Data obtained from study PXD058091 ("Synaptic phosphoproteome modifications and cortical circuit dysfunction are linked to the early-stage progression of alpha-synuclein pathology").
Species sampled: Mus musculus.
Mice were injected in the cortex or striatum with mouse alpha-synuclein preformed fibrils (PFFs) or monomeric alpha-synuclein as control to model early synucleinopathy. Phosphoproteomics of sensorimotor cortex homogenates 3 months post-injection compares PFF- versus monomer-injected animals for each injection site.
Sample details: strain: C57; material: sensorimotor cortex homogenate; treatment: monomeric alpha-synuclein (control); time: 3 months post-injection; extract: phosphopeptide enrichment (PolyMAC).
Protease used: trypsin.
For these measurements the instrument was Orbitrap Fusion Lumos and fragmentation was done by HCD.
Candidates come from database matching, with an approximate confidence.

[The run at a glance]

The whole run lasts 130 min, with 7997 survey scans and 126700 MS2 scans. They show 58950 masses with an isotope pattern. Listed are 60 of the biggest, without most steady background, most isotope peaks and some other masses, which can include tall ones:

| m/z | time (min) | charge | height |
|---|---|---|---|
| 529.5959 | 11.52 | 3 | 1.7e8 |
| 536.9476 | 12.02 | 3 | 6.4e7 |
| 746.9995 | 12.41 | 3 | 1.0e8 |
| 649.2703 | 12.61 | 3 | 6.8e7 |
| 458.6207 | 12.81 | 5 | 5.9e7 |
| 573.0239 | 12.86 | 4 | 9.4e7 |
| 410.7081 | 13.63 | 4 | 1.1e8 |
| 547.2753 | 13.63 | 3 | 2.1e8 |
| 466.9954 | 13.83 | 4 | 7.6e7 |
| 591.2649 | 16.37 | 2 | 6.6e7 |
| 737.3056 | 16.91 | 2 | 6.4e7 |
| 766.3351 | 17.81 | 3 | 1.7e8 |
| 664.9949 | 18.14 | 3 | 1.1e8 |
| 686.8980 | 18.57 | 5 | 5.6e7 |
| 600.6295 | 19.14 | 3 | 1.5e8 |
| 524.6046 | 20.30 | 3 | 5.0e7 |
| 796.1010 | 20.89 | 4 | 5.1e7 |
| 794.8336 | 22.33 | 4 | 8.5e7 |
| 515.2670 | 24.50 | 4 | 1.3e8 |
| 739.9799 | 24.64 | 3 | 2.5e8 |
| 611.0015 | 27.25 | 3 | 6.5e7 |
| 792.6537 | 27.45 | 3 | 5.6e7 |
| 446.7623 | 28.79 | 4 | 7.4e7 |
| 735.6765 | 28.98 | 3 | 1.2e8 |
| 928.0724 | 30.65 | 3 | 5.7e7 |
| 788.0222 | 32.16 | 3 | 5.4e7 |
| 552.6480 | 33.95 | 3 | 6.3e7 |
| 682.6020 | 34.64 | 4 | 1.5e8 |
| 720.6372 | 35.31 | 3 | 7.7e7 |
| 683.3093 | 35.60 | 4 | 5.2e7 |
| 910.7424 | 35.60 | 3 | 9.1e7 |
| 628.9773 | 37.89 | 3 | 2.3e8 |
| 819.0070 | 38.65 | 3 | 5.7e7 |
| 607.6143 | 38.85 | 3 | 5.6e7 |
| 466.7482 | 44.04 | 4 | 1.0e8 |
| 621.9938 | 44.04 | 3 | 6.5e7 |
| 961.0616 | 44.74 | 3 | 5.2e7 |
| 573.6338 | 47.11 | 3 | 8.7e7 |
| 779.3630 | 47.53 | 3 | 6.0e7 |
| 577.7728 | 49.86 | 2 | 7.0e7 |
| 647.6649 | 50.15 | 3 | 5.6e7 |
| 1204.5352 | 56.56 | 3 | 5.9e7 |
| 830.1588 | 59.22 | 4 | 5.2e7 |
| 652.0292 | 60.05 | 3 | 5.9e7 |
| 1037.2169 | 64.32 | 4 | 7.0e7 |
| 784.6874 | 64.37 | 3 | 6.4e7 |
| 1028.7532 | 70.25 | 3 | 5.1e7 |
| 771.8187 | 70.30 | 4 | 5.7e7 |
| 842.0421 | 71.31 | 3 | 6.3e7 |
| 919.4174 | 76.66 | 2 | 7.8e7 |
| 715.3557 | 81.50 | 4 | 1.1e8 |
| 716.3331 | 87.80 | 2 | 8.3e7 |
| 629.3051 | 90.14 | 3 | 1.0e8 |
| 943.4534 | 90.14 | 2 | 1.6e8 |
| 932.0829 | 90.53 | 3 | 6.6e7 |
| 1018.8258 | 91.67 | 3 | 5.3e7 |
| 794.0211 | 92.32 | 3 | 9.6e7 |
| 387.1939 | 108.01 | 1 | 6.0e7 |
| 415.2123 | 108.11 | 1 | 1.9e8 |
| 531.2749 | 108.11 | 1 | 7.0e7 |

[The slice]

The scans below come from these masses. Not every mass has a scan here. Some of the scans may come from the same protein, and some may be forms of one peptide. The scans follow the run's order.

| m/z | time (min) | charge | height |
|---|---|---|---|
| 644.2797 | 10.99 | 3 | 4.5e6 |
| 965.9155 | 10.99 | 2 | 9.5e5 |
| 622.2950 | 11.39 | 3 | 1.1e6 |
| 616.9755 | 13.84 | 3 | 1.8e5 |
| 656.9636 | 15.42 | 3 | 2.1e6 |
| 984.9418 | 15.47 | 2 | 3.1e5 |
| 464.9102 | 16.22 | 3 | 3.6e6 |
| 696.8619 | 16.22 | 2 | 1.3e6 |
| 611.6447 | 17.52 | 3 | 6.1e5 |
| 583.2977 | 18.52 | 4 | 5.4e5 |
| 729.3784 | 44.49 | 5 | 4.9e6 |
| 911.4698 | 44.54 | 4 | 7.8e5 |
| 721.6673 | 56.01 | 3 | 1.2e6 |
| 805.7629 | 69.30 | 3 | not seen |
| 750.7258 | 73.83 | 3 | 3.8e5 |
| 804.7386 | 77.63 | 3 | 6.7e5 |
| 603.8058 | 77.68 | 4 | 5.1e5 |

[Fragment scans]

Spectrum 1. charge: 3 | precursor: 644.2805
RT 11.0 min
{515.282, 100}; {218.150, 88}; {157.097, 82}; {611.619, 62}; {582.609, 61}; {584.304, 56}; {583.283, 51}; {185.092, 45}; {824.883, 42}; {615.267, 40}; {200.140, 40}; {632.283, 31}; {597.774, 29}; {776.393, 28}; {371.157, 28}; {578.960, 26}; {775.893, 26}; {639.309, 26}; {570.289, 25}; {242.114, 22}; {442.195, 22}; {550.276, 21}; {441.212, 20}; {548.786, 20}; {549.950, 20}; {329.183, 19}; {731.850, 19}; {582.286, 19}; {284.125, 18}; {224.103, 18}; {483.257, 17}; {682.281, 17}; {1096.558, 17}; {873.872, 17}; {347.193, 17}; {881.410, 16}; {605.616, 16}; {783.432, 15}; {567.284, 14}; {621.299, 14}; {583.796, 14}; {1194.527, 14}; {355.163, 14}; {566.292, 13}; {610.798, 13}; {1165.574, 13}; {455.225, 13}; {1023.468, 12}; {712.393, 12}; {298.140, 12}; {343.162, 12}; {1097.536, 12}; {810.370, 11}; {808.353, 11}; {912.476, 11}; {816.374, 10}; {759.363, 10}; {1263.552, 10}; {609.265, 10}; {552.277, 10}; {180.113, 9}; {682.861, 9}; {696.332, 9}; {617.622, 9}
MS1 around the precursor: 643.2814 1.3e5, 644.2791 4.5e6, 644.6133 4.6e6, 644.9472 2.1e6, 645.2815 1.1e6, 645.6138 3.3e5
Fragment ions: 218.15 -> y2+ +AK, 347.19 -> y3+ +E, 515.28 -> y5+ +PA, 682.28 -> y6+ +S[+79.9663], 810.37 -> y7+ +K, 881.41 -> y8+ +A, 441.21 -> y8++, 597.77 -> y11++ +PSE, 873.87 -> y16++, 615.27 -> y17+++ +P, 185.09 -> b2+ +SP, 242.11 -> b3+ +G, 371.16 -> b4+ +E, 442.20 -> b5+ +A, 570.29 -> b6+ +K, 200.14 -> y2-H2O+, 329.18 -> y3-H2O+, 584.30 -> y6-H3PO4+, 712.39 -> y7-H3PO4+, 783.43 -> y8-H3PO4+, 912.48 -> y9-H3PO4+, 1096.56 -> y11-H3PO4+, 548.79 -> y11-H3PO4++, 1263.55 -> y12-H3PO4+, 632.28 -> y12-H3PO4++, 696.33 -> y13-H3PO4++, 731.85 -> y14-H3PO4++, 824.88 -> y16-H3PO4++, 224.10 -> b3-H2O+, 552.28 -> b6-H2O+, 639.31 -> b7-H3PO4+, 1023.47 -> b11-H3PO4+, 808.35 -> b16-H3PO4++, 157.10 -> a2+, 343.16 -> a4+, 611.62 -> p-H3PO4+++, 284.13 -> internal PGE, 298.14 -> internal PAE, 355.16 -> internal PGEA, 483.26 -> internal PGEAK
Sequence: SPGEAKS[+79.9663]PSEAKS[+79.9663]PAEAK [very strong, 99%]

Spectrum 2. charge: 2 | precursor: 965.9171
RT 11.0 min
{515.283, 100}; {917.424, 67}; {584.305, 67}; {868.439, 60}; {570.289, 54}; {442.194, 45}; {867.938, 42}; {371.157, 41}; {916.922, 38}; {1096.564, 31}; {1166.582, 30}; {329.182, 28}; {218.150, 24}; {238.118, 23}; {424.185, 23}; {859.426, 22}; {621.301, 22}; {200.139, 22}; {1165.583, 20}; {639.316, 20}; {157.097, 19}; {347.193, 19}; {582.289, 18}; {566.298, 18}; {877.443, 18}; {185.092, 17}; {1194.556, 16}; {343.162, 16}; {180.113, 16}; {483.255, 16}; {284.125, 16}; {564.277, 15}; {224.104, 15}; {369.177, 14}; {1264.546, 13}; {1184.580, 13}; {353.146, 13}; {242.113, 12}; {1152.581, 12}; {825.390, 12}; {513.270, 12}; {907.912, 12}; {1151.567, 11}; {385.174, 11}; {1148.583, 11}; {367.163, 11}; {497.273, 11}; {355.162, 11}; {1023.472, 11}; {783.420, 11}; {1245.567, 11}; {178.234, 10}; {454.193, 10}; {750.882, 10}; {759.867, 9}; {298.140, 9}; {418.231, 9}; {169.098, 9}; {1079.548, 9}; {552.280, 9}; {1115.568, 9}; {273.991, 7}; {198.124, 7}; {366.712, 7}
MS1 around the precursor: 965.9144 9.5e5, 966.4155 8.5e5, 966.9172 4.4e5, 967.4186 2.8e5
Same neutral mass as scan 1, in a different charge state and at about the same time. The peaks in common include that scan's b2+, b3+, b4+, b5+, b6+, y2+, y3+ and y5+.
Fragment ions: 218.15 -> y2+ +AK, 347.19 -> y3+ +E, 418.23 -> y4+ +A, 515.28 -> y5+ +P, 185.09 -> b2+ +SP, 242.11 -> b3+ +G, 371.16 -> b4+ +E, 442.19 -> b5+ +A, 570.29 -> b6+ +K, 200.14 -> y2-H2O+, 329.18 -> y3-H2O+, 497.27 -> y5-H2O+, 584.31 -> y6-H3PO4+, 1096.56 -> y11-H3PO4+, 224.10 -> b3-H2O+, 353.15 -> b4-H2O+, 424.19 -> b5-H2O+, 552.28 -> b6-H2O+, 639.32 -> b7-H3PO4+, 1023.47 -> b11-H3PO4+, 1151.57 -> b12-H3PO4+, 157.10 -> a2+, 343.16 -> a4+, 916.92 -> p-H3PO4++, 169.10 -> internal PA, 284.13 -> internal PGE, 298.14 -> internal PAE, 355.16 -> internal PGEA, 369.18 -> internal PAEA, 385.17 -> internal PSEA, 483.26 -> internal PGEAK, 513.27 -> internal PSEAK, 917.42 -> p-H3PO4++ isotope
Sequence: SPGEAKS[+79.9663]PSEAKS[+79.9663]PAEAK [very strong, 99%]

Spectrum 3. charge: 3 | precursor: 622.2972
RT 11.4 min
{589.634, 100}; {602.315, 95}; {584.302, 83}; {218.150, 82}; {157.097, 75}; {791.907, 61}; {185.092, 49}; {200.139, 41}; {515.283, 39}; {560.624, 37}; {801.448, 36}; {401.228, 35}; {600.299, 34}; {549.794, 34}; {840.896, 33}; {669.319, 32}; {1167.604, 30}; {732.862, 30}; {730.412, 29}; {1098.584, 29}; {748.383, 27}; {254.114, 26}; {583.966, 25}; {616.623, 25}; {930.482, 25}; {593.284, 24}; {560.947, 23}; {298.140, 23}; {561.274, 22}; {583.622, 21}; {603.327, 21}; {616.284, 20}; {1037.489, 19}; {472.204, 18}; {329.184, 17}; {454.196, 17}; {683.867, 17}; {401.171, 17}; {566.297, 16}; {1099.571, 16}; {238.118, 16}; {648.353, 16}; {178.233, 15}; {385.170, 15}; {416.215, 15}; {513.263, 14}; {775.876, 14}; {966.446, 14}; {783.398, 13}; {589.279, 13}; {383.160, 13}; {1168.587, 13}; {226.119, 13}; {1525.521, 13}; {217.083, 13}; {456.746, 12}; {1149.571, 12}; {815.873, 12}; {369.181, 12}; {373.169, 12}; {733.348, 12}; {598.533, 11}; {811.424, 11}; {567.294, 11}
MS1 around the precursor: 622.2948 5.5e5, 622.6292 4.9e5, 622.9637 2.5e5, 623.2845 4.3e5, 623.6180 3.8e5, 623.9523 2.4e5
Fragment ions: 218.15 -> y2+ +AK, 515.28 -> y5+ +PAE, 602.32 -> y6+ +S, 730.41 -> y7+ +K, 801.45 -> y8+ +A, 401.23 -> y8++, 930.48 -> y9+ +E, 1098.58 -> y11+ +PA, 549.79 -> y11++, 732.86 -> y14++ +AKS[+79.9663], 840.90 -> y16++ +SE, 593.28 -> y17+++ +P, 185.09 -> b2+ +SP, 401.17 -> b4+ +SE, 472.20 -> b5+ +A, 600.30 -> b6+ +K, 200.14 -> y2-H2O+, 329.18 -> y3-H2O+, 584.30 -> y6-H2O+, 456.75 -> y9-H2O++, 1167.60 -> y12-H3PO4+, 648.35 -> y13-H3PO4++, 683.87 -> y14-H3PO4++, 791.91 -> y16-H3PO4++, 254.11 -> b3-H2O+, 383.16 -> b4-H2O+, 454.20 -> b5-H2O+, 669.32 -> b7-H3PO4+, 966.45 -> b10-H3PO4+, 1037.49 -> b11-H3PO4+, 157.10 -> a2+, 373.17 -> a4+, 589.63 -> p-H3PO4+++, 616.62 -> p-NH3+++, 217.08 -> internal SE, 298.14 -> internal PAE, 385.17 -> internal PSEA, 416.22 -> internal SEAK
Sequence: SPSEAKS[+79.9663]PAEAKSPAEAK [very strong, 99%]

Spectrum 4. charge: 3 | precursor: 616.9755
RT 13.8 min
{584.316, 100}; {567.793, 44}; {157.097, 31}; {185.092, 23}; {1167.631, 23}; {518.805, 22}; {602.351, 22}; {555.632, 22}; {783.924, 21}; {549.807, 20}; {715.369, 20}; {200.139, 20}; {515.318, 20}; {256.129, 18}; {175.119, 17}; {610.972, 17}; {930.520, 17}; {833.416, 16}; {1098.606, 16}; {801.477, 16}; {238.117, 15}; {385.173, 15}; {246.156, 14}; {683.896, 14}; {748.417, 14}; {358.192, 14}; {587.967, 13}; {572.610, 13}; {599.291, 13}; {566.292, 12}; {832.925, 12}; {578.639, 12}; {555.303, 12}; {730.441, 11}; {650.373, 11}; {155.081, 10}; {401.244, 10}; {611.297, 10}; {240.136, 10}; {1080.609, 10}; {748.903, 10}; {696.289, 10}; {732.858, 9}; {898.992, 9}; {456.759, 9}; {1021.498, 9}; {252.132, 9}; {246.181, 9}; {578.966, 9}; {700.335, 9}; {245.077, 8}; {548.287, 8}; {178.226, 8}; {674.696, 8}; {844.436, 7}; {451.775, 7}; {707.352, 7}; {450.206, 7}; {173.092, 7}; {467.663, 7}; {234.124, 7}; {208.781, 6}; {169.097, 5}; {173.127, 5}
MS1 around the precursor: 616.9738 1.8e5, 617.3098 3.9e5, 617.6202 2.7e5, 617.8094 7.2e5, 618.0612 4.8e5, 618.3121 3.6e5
Fragment ions: 246.18 -> y2+ +VK, 515.32 -> y5+ +PAT, 602.35 -> y6+ +S, 730.44 -> y7+ +K, 801.48 -> y8+ +A, 401.24 -> y8++, 930.52 -> y9+ +E, 1098.61 -> y11+ +PA, 549.81 -> y11++, 832.93 -> y16++, 587.97 -> y17+++ +P, 185.09 -> b2+ +SP, 256.13 -> b3+ +A, 385.17 -> b4+ +E, 456.76 -> y9-H2O++, 1080.61 -> y11-H2O+, 1167.63 -> y12-H3PO4+, 683.90 -> y14-H3PO4++, 748.42 -> y15-H3PO4++, 783.92 -> y16-H3PO4++, 238.12 -> b3-H2O+, 566.29 -> b6-H2O+, 1021.50 -> b11-H3PO4+, 157.10 -> a2+, 584.32 -> p-H3PO4+++, 610.97 -> p-H2O+++, 611.30 -> p-NH3+++, 155.08 -> internal AT-H2O, 169.10 -> internal PA, 173.09 -> internal AT, 200.14 -> internal AK
Sequence: SPAEAKS[+79.9663]PAEAKSPATVK [very strong, 99%]

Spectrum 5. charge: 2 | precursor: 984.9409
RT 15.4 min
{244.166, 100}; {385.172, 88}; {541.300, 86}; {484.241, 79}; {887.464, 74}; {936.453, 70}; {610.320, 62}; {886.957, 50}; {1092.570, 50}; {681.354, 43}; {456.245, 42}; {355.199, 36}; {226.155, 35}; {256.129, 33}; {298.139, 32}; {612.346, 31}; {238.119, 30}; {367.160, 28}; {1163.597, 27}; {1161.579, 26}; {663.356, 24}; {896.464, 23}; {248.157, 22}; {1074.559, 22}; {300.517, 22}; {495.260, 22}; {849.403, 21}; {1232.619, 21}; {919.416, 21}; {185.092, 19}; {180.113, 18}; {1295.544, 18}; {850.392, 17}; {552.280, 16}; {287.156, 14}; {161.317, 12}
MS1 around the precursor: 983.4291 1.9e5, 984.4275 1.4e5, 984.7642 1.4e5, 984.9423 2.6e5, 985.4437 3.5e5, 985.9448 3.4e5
Fragment ions: 244.17 -> y2+ +PK, 541.30 -> y5+ +PAE, 185.09 -> b2+ +SP, 256.13 -> b3+ +A, 385.17 -> b4+ +E, 484.24 -> b5+ +V, 226.16 -> y2-H2O+, 355.20 -> y3-H2O+, 610.32 -> y6-H3PO4+, 1092.57 -> y11-H3PO4+, 238.12 -> b3-H2O+, 367.16 -> b4-H2O+, 681.35 -> b7-H3PO4+, 1163.60 -> b12-H3PO4+, 456.25 -> a5+, 298.14 -> internal PAE
Sequence: SPAEVKS[+79.9663]PGEAKS[+79.9663]PAEPK [very strong, 99%]

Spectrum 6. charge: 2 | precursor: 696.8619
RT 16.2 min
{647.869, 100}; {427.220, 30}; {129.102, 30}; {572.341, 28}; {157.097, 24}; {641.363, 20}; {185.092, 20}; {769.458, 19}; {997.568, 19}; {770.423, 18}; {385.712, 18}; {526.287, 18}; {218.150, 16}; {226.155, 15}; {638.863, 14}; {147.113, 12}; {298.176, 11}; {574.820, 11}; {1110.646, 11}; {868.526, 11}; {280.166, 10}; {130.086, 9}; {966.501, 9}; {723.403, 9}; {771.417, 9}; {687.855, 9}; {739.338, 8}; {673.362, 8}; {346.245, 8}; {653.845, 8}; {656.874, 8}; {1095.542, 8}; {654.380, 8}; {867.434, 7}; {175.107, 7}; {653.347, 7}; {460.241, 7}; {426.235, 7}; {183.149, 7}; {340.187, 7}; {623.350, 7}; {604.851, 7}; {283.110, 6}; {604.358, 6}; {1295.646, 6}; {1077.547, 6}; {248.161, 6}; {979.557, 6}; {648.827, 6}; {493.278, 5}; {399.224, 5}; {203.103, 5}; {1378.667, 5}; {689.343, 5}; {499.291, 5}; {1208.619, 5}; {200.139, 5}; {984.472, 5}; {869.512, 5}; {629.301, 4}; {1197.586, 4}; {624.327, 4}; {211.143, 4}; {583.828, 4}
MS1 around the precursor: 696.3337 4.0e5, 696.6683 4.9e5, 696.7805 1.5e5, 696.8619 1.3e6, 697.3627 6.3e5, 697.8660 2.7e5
Fragment ions: 147.11 -> y1+ +K, 218.15 -> y2+ +A, 346.25 -> y3+ +K, 572.34 -> y5+ +PE, 739.34 -> y6+ +S[+79.9663], 867.43 -> y7+ +K, 966.50 -> y8+ +V, 1095.54 -> y9+ +E, 1208.62 -> y10+ +I, 653.35 -> y11++ +P, 185.09 -> b2+ +SP, 298.18 -> b3+ +I, 427.22 -> b4+ +E, 526.29 -> b5+ +V, 654.38 -> b6+ +K, 129.10 -> y1-H2O+, 130.09 -> y1-NH3+, 200.14 -> y2-H2O+, 641.36 -> y6-H3PO4+, 769.46 -> y7-H3PO4+, 868.53 -> y8-H3PO4+, 997.57 -> y9-H3PO4+, 499.29 -> y9-H3PO4++, 1110.65 -> y10-H3PO4+, 604.36 -> y11-H3PO4++, 280.17 -> b3-H2O+, 723.40 -> b7-H3PO4+, 574.82 -> b11-H3PO4++, 157.10 -> a2+, 399.22 -> a4+, 647.87 -> p-H3PO4++, 687.86 -> p-H2O++, 183.15 -> internal PI-CO, 211.14 -> internal PI, 340.19 -> internal PIE, 426.24 -> internal PEKA, 653.85 -> y11++ isotope
Sequence: SPIEVKS[+79.9663]PEKAK [very strong, 99%]

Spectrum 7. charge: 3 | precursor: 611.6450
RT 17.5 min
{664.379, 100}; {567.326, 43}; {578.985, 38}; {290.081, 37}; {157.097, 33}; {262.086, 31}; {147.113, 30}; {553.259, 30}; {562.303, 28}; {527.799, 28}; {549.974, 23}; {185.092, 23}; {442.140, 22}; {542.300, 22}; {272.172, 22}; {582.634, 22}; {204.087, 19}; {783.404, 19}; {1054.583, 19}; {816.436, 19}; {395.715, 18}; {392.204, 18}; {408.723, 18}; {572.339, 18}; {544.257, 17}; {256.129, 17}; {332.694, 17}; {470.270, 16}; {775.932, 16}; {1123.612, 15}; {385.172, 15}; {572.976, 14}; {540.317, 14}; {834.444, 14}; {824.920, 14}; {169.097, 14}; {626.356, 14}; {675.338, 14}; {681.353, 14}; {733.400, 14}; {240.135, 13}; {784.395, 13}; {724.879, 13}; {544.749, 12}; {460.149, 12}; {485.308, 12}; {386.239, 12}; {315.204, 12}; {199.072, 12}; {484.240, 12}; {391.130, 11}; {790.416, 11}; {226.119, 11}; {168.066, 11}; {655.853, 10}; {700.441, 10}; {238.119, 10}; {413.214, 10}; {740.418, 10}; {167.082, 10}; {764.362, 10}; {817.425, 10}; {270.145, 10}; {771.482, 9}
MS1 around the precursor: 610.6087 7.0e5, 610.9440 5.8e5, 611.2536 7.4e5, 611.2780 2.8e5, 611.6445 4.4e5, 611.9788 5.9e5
Fragment ions: 147.11 -> y1+ +K, 485.31 -> y5+, 572.34 -> y6+ +S, 700.44 -> y7+ +K, 771.48 -> y8+ +A, 386.24 -> y8++, 1054.58 -> y11+ +PGE, 527.80 -> y11++, 675.34 -> y13++ +KS[+79.9663], 724.88 -> y14++ +V, 824.92 -> y16++ +AE, 582.63 -> y17+++ +P, 185.09 -> b2+ +SP, 256.13 -> b3+ +A, 385.17 -> b4+ +E, 484.24 -> b5+ +V, 470.27 -> y10-H2O++, 1123.61 -> y12-H3PO4+, 562.30 -> y12-H3PO4++, 626.36 -> y13-H3PO4++, 740.42 -> y15-H3PO4++, 775.93 -> y16-H3PO4++, 167.08 -> b2-H2O+, 238.12 -> b3-H2O+, 681.35 -> b7-H3PO4+, 157.10 -> a2+, 578.99 -> p-H3PO4+++, 240.14 -> internal PAA
Sequence: SPAEVKS[+79.9663]PGEAKSPAAVK [very strong, 99%]

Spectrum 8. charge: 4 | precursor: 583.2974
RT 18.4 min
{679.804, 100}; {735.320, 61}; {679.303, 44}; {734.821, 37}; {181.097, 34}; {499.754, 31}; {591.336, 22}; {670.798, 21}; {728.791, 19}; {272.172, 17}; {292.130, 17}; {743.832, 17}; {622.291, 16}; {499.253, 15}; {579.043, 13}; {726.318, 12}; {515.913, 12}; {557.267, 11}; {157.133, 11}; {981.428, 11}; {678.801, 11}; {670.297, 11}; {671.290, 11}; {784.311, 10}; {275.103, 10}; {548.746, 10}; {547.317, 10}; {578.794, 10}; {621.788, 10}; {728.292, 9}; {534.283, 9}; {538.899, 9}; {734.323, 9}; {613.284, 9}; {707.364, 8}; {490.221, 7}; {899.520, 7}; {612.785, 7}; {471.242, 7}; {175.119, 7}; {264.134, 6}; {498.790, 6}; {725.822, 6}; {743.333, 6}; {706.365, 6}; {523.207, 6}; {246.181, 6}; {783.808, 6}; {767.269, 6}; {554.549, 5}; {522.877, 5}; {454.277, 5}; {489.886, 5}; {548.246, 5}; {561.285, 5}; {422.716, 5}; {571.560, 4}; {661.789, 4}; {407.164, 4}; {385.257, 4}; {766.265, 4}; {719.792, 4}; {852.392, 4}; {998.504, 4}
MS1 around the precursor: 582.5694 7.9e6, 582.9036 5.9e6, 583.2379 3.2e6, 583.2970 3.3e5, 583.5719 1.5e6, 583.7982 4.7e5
Fragment ions: 246.18 -> y2+ +VK, 899.52 -> y8+, 498.79 -> y9++ +P, 547.32 -> y10++ +P, 622.29 -> y11-NH3++, 578.79 -> p-H2O++++, 579.04 -> p-NH3++++
Sequence: EADSKPVSQKS[+79.9663]PPPAEKVEVK [very weak, 30%]; EADSKPVS[+79.9663]QKSPPPAEKVEVK [very weak, 15%]; EADS[+79.9663]KPVSQKSPPPAEKVEVK [very weak, 10%]
Positional isomers that this scan does not fully resolve.

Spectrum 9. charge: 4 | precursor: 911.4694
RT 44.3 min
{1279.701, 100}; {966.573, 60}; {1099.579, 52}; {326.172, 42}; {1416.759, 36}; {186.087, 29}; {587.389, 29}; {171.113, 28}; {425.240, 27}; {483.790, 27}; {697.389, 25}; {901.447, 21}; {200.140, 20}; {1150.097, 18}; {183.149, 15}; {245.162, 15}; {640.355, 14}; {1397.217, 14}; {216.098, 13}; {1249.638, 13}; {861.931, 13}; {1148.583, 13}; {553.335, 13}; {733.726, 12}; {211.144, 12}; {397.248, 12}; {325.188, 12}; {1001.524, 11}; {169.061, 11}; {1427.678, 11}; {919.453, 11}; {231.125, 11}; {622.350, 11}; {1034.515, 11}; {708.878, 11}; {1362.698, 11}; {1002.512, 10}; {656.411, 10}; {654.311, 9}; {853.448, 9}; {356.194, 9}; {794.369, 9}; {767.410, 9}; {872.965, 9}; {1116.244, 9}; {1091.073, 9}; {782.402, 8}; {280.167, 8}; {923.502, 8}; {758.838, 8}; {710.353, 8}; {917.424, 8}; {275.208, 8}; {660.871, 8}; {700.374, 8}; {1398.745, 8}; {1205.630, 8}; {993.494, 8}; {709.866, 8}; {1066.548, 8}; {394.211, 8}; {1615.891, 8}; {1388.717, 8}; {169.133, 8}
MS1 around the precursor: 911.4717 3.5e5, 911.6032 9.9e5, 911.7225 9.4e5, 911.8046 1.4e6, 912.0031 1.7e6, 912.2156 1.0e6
Fragment ions: 697.39 -> y6+, 966.57 -> y8+ +IR, 483.79 -> y8++, 1279.70 -> y11+ +PTD, 640.36 -> y11++, 1416.76 -> y12+ +H, 708.88 -> y12++, 1615.89 -> y14+ +AK, 872.97 -> y15++ +E, 1001.52 -> y17++ +QE, 1099.58 -> y19++ +PV, 1150.10 -> y20++ +T, 1249.64 -> y22++ +AQ, 1362.70 -> y24++ +PE, 1148.58 -> y30+++, 200.14 -> b2+ +AK, 919.45 -> b8+, 1398.75 -> y12-H2O+, 700.37 -> y12-NH3++, 1091.07 -> y19-NH3++, 1205.63 -> y21-NH3++, 1397.22 -> y25-H3PO4++, 280.17 -> b3-NH3+, 901.45 -> b8-H2O+, 1427.68 -> b13-H2O+, 183.15 -> internal PL-CO, 211.14 -> internal PL, 325.19 -> internal PVQ, 326.17 -> internal PLD, 425.24 -> internal PLDV, 553.34 -> internal PLDVK, 654.31 -> internal PVQEEA
Sequence: AKPLDVKS[+79.9663]PEAQTPVQEEAKHPTDIRPPEQVK [strong, 90%]

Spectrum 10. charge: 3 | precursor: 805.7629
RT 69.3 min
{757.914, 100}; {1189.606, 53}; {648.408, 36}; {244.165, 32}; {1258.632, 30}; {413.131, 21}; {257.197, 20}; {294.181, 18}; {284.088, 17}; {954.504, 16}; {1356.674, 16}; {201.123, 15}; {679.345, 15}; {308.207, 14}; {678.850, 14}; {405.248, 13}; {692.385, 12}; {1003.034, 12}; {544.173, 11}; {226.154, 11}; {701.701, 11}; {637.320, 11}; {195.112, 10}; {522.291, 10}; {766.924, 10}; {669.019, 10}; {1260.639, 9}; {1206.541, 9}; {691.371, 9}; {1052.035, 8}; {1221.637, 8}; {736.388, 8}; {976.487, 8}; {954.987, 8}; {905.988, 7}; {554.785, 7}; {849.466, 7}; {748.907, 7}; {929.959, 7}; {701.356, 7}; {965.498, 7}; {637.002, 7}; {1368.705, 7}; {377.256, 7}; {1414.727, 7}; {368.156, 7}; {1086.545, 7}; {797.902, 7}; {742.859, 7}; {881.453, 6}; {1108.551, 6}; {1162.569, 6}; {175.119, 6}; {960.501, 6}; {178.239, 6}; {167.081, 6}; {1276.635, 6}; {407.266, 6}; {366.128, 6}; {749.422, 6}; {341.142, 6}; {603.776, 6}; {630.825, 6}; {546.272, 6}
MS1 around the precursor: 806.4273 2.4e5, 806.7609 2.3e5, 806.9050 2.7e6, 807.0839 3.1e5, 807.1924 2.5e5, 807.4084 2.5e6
Fragment ions: 244.17 -> y2+ +PK, 648.41 -> y6+, 701.36 -> y20+++, 201.12 -> b2+ +VT, 692.39 -> b7+, 1086.55 -> b21++, 226.15 -> y2-H2O+, 1162.57 -> y10-NH3+
Sequence: VTIPPPSSSVAISNHVT[+79.9663]PPPIPK [weak, 40%]; VTIPPPSSSVAIS[+79.9663]NHVTPPPIPK [very weak, 15%]
Positional isomers that this scan does not fully resolve.

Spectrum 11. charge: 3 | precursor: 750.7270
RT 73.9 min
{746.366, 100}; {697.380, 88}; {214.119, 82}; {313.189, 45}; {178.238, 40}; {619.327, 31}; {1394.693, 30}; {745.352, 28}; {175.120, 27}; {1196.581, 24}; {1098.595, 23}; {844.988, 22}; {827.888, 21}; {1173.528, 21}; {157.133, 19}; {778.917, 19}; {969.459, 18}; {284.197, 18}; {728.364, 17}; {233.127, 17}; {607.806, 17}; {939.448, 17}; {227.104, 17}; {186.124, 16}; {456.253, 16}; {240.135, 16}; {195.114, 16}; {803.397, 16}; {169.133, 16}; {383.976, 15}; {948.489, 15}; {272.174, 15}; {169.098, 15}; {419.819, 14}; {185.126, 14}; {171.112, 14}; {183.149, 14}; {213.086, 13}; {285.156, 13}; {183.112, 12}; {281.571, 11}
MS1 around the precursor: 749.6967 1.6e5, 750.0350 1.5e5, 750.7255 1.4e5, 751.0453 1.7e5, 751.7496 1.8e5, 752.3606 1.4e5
Fragment ions: 619.33 -> y5+, 1196.58 -> y10+, 1394.69 -> y12+ +PT, 746.37 -> y13++ +P, 827.89 -> y14++ +Y, 214.12 -> b2+ +VN, 313.19 -> b3+ +V, 1098.60 -> y10-H3PO4+, 697.38 -> y13-H3PO4++, 778.92 -> y14-H3PO4++, 186.12 -> a2+, 171.11 -> internal VA, 195.11 -> internal PP, 284.20 -> internal VAL, 285.16 -> internal NVA
Sequence: VNVALVYPPTPTVIS[+79.9663]PC[+57.0215]SKK [strong, 85%]

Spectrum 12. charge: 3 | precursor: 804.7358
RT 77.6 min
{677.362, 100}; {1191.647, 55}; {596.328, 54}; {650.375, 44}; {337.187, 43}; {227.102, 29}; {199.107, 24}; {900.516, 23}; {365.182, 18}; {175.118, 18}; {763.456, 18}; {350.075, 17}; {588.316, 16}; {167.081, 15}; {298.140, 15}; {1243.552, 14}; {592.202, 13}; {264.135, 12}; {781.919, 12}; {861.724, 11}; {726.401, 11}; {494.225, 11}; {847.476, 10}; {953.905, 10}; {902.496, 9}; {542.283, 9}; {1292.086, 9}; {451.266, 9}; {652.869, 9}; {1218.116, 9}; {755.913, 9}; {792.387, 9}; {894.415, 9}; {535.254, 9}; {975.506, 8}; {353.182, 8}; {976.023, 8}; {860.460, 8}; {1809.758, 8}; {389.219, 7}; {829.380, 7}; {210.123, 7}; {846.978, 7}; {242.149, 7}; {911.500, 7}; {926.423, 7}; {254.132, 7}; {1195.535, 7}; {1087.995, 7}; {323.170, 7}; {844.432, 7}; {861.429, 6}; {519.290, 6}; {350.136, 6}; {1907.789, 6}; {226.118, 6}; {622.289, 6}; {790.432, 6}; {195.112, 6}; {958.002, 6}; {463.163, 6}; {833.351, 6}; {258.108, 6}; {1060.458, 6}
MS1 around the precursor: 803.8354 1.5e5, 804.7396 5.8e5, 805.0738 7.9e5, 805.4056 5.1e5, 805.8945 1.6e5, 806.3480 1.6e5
Fragment ions: 175.12 -> y1+ +R, 650.38 -> y5+, 763.46 -> y6+ +L, 900.52 -> y7+ +H, 519.29 -> y8++ +H, 1191.65 -> y10+ +PG, 596.33 -> y10++, 652.87 -> y11++ +I, 726.40 -> y12++ +F, 790.43 -> y13++ +Q, 846.98 -> y14++ +L, 350.08 -> b3+ +[-17.0265]-QGT[+79.9663], 463.16 -> b4+ +L, 592.20 -> b5+ +E, 833.35 -> b7+ +QL, 781.92 -> y13-NH3++, 902.50 -> y15-NH3++, 365.18 -> b4-H3PO4+, 494.23 -> b5-H3PO4+, 622.29 -> b6-H3PO4+, 389.22 -> internal LQF, 542.28 -> internal PGHHL, 847.48 -> y14++ isotope
Sequence: [-17.0265]-QGT[+79.9663]LEQLQFIPGHHLPQHLR [very strong, 99%]

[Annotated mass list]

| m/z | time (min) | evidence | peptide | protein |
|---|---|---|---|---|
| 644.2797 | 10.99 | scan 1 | SPGEAKS[+79.9663]PSEAKS[+79.9663]PAEAK | Nefh |
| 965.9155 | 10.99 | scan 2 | SPGEAKS[+79.9663]PSEAKS[+79.9663]PAEAK | Nefh |
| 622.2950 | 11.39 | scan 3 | SPSEAKS[+79.9663]PAEAKSPAEAK | Nefh |
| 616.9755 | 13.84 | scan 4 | SPAEAKS[+79.9663]PAEAKSPATVK | Nefh |
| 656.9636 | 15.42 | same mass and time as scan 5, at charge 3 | SPAEVKS[+79.9663]PGEAKS[+79.9663]PAEPK | Nefh |
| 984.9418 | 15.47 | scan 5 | SPAEVKS[+79.9663]PGEAKS[+79.9663]PAEPK | Nefh |
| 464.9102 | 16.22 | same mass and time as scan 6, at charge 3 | SPIEVKS[+79.9663]PEKAK | Nefh |
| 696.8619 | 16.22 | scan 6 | SPIEVKS[+79.9663]PEKAK | Nefh |
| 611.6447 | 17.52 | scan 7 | SPAEVKS[+79.9663]PGEAKSPAAVK | Nefh |
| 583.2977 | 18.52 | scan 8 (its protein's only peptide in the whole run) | EADSKPVSQKS[+79.9663]PPPAEKVEVK (only a guess) | Bag3, if the peptide is right (rests on one peptide) |
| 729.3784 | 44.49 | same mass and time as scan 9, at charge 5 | AKPLDVKS[+79.9663]PEAQTPVQEEAKHPTDIRPPEQVK | Nefh |
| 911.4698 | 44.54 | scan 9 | AKPLDVKS[+79.9663]PEAQTPVQEEAKHPTDIRPPEQVK | Nefh |
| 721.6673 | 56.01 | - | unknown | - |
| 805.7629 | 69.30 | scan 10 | VTIPPPSSSVAISNHVT[+79.9663]PPPIPK (only a guess) | Necap1, if the peptide is right |
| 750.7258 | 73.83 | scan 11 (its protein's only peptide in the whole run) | VNVALVYPPTPTVIS[+79.9663]PC[+57.0215]SKK | Mfhas1 (rests on one peptide) |
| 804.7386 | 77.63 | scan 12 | [-17.0265]-QGT[+79.9663]LEQLQFIPGHHLPQHLR | Shisa7 |
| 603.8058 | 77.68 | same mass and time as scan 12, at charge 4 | [-17.0265]-QGT[+79.9663]LEQLQFIPGHHLPQHLR | Shisa7 |

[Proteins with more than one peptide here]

- Scans 1, 2, 3, 4, 5, 6, 7 and 9: 7 peptides of Neurofilament heavy polypeptide (Nefh, P19246). These scans cover residues 589-612, 625-642, 673-690, 709-726, 763-774 and 827-858 of its 1090 residues.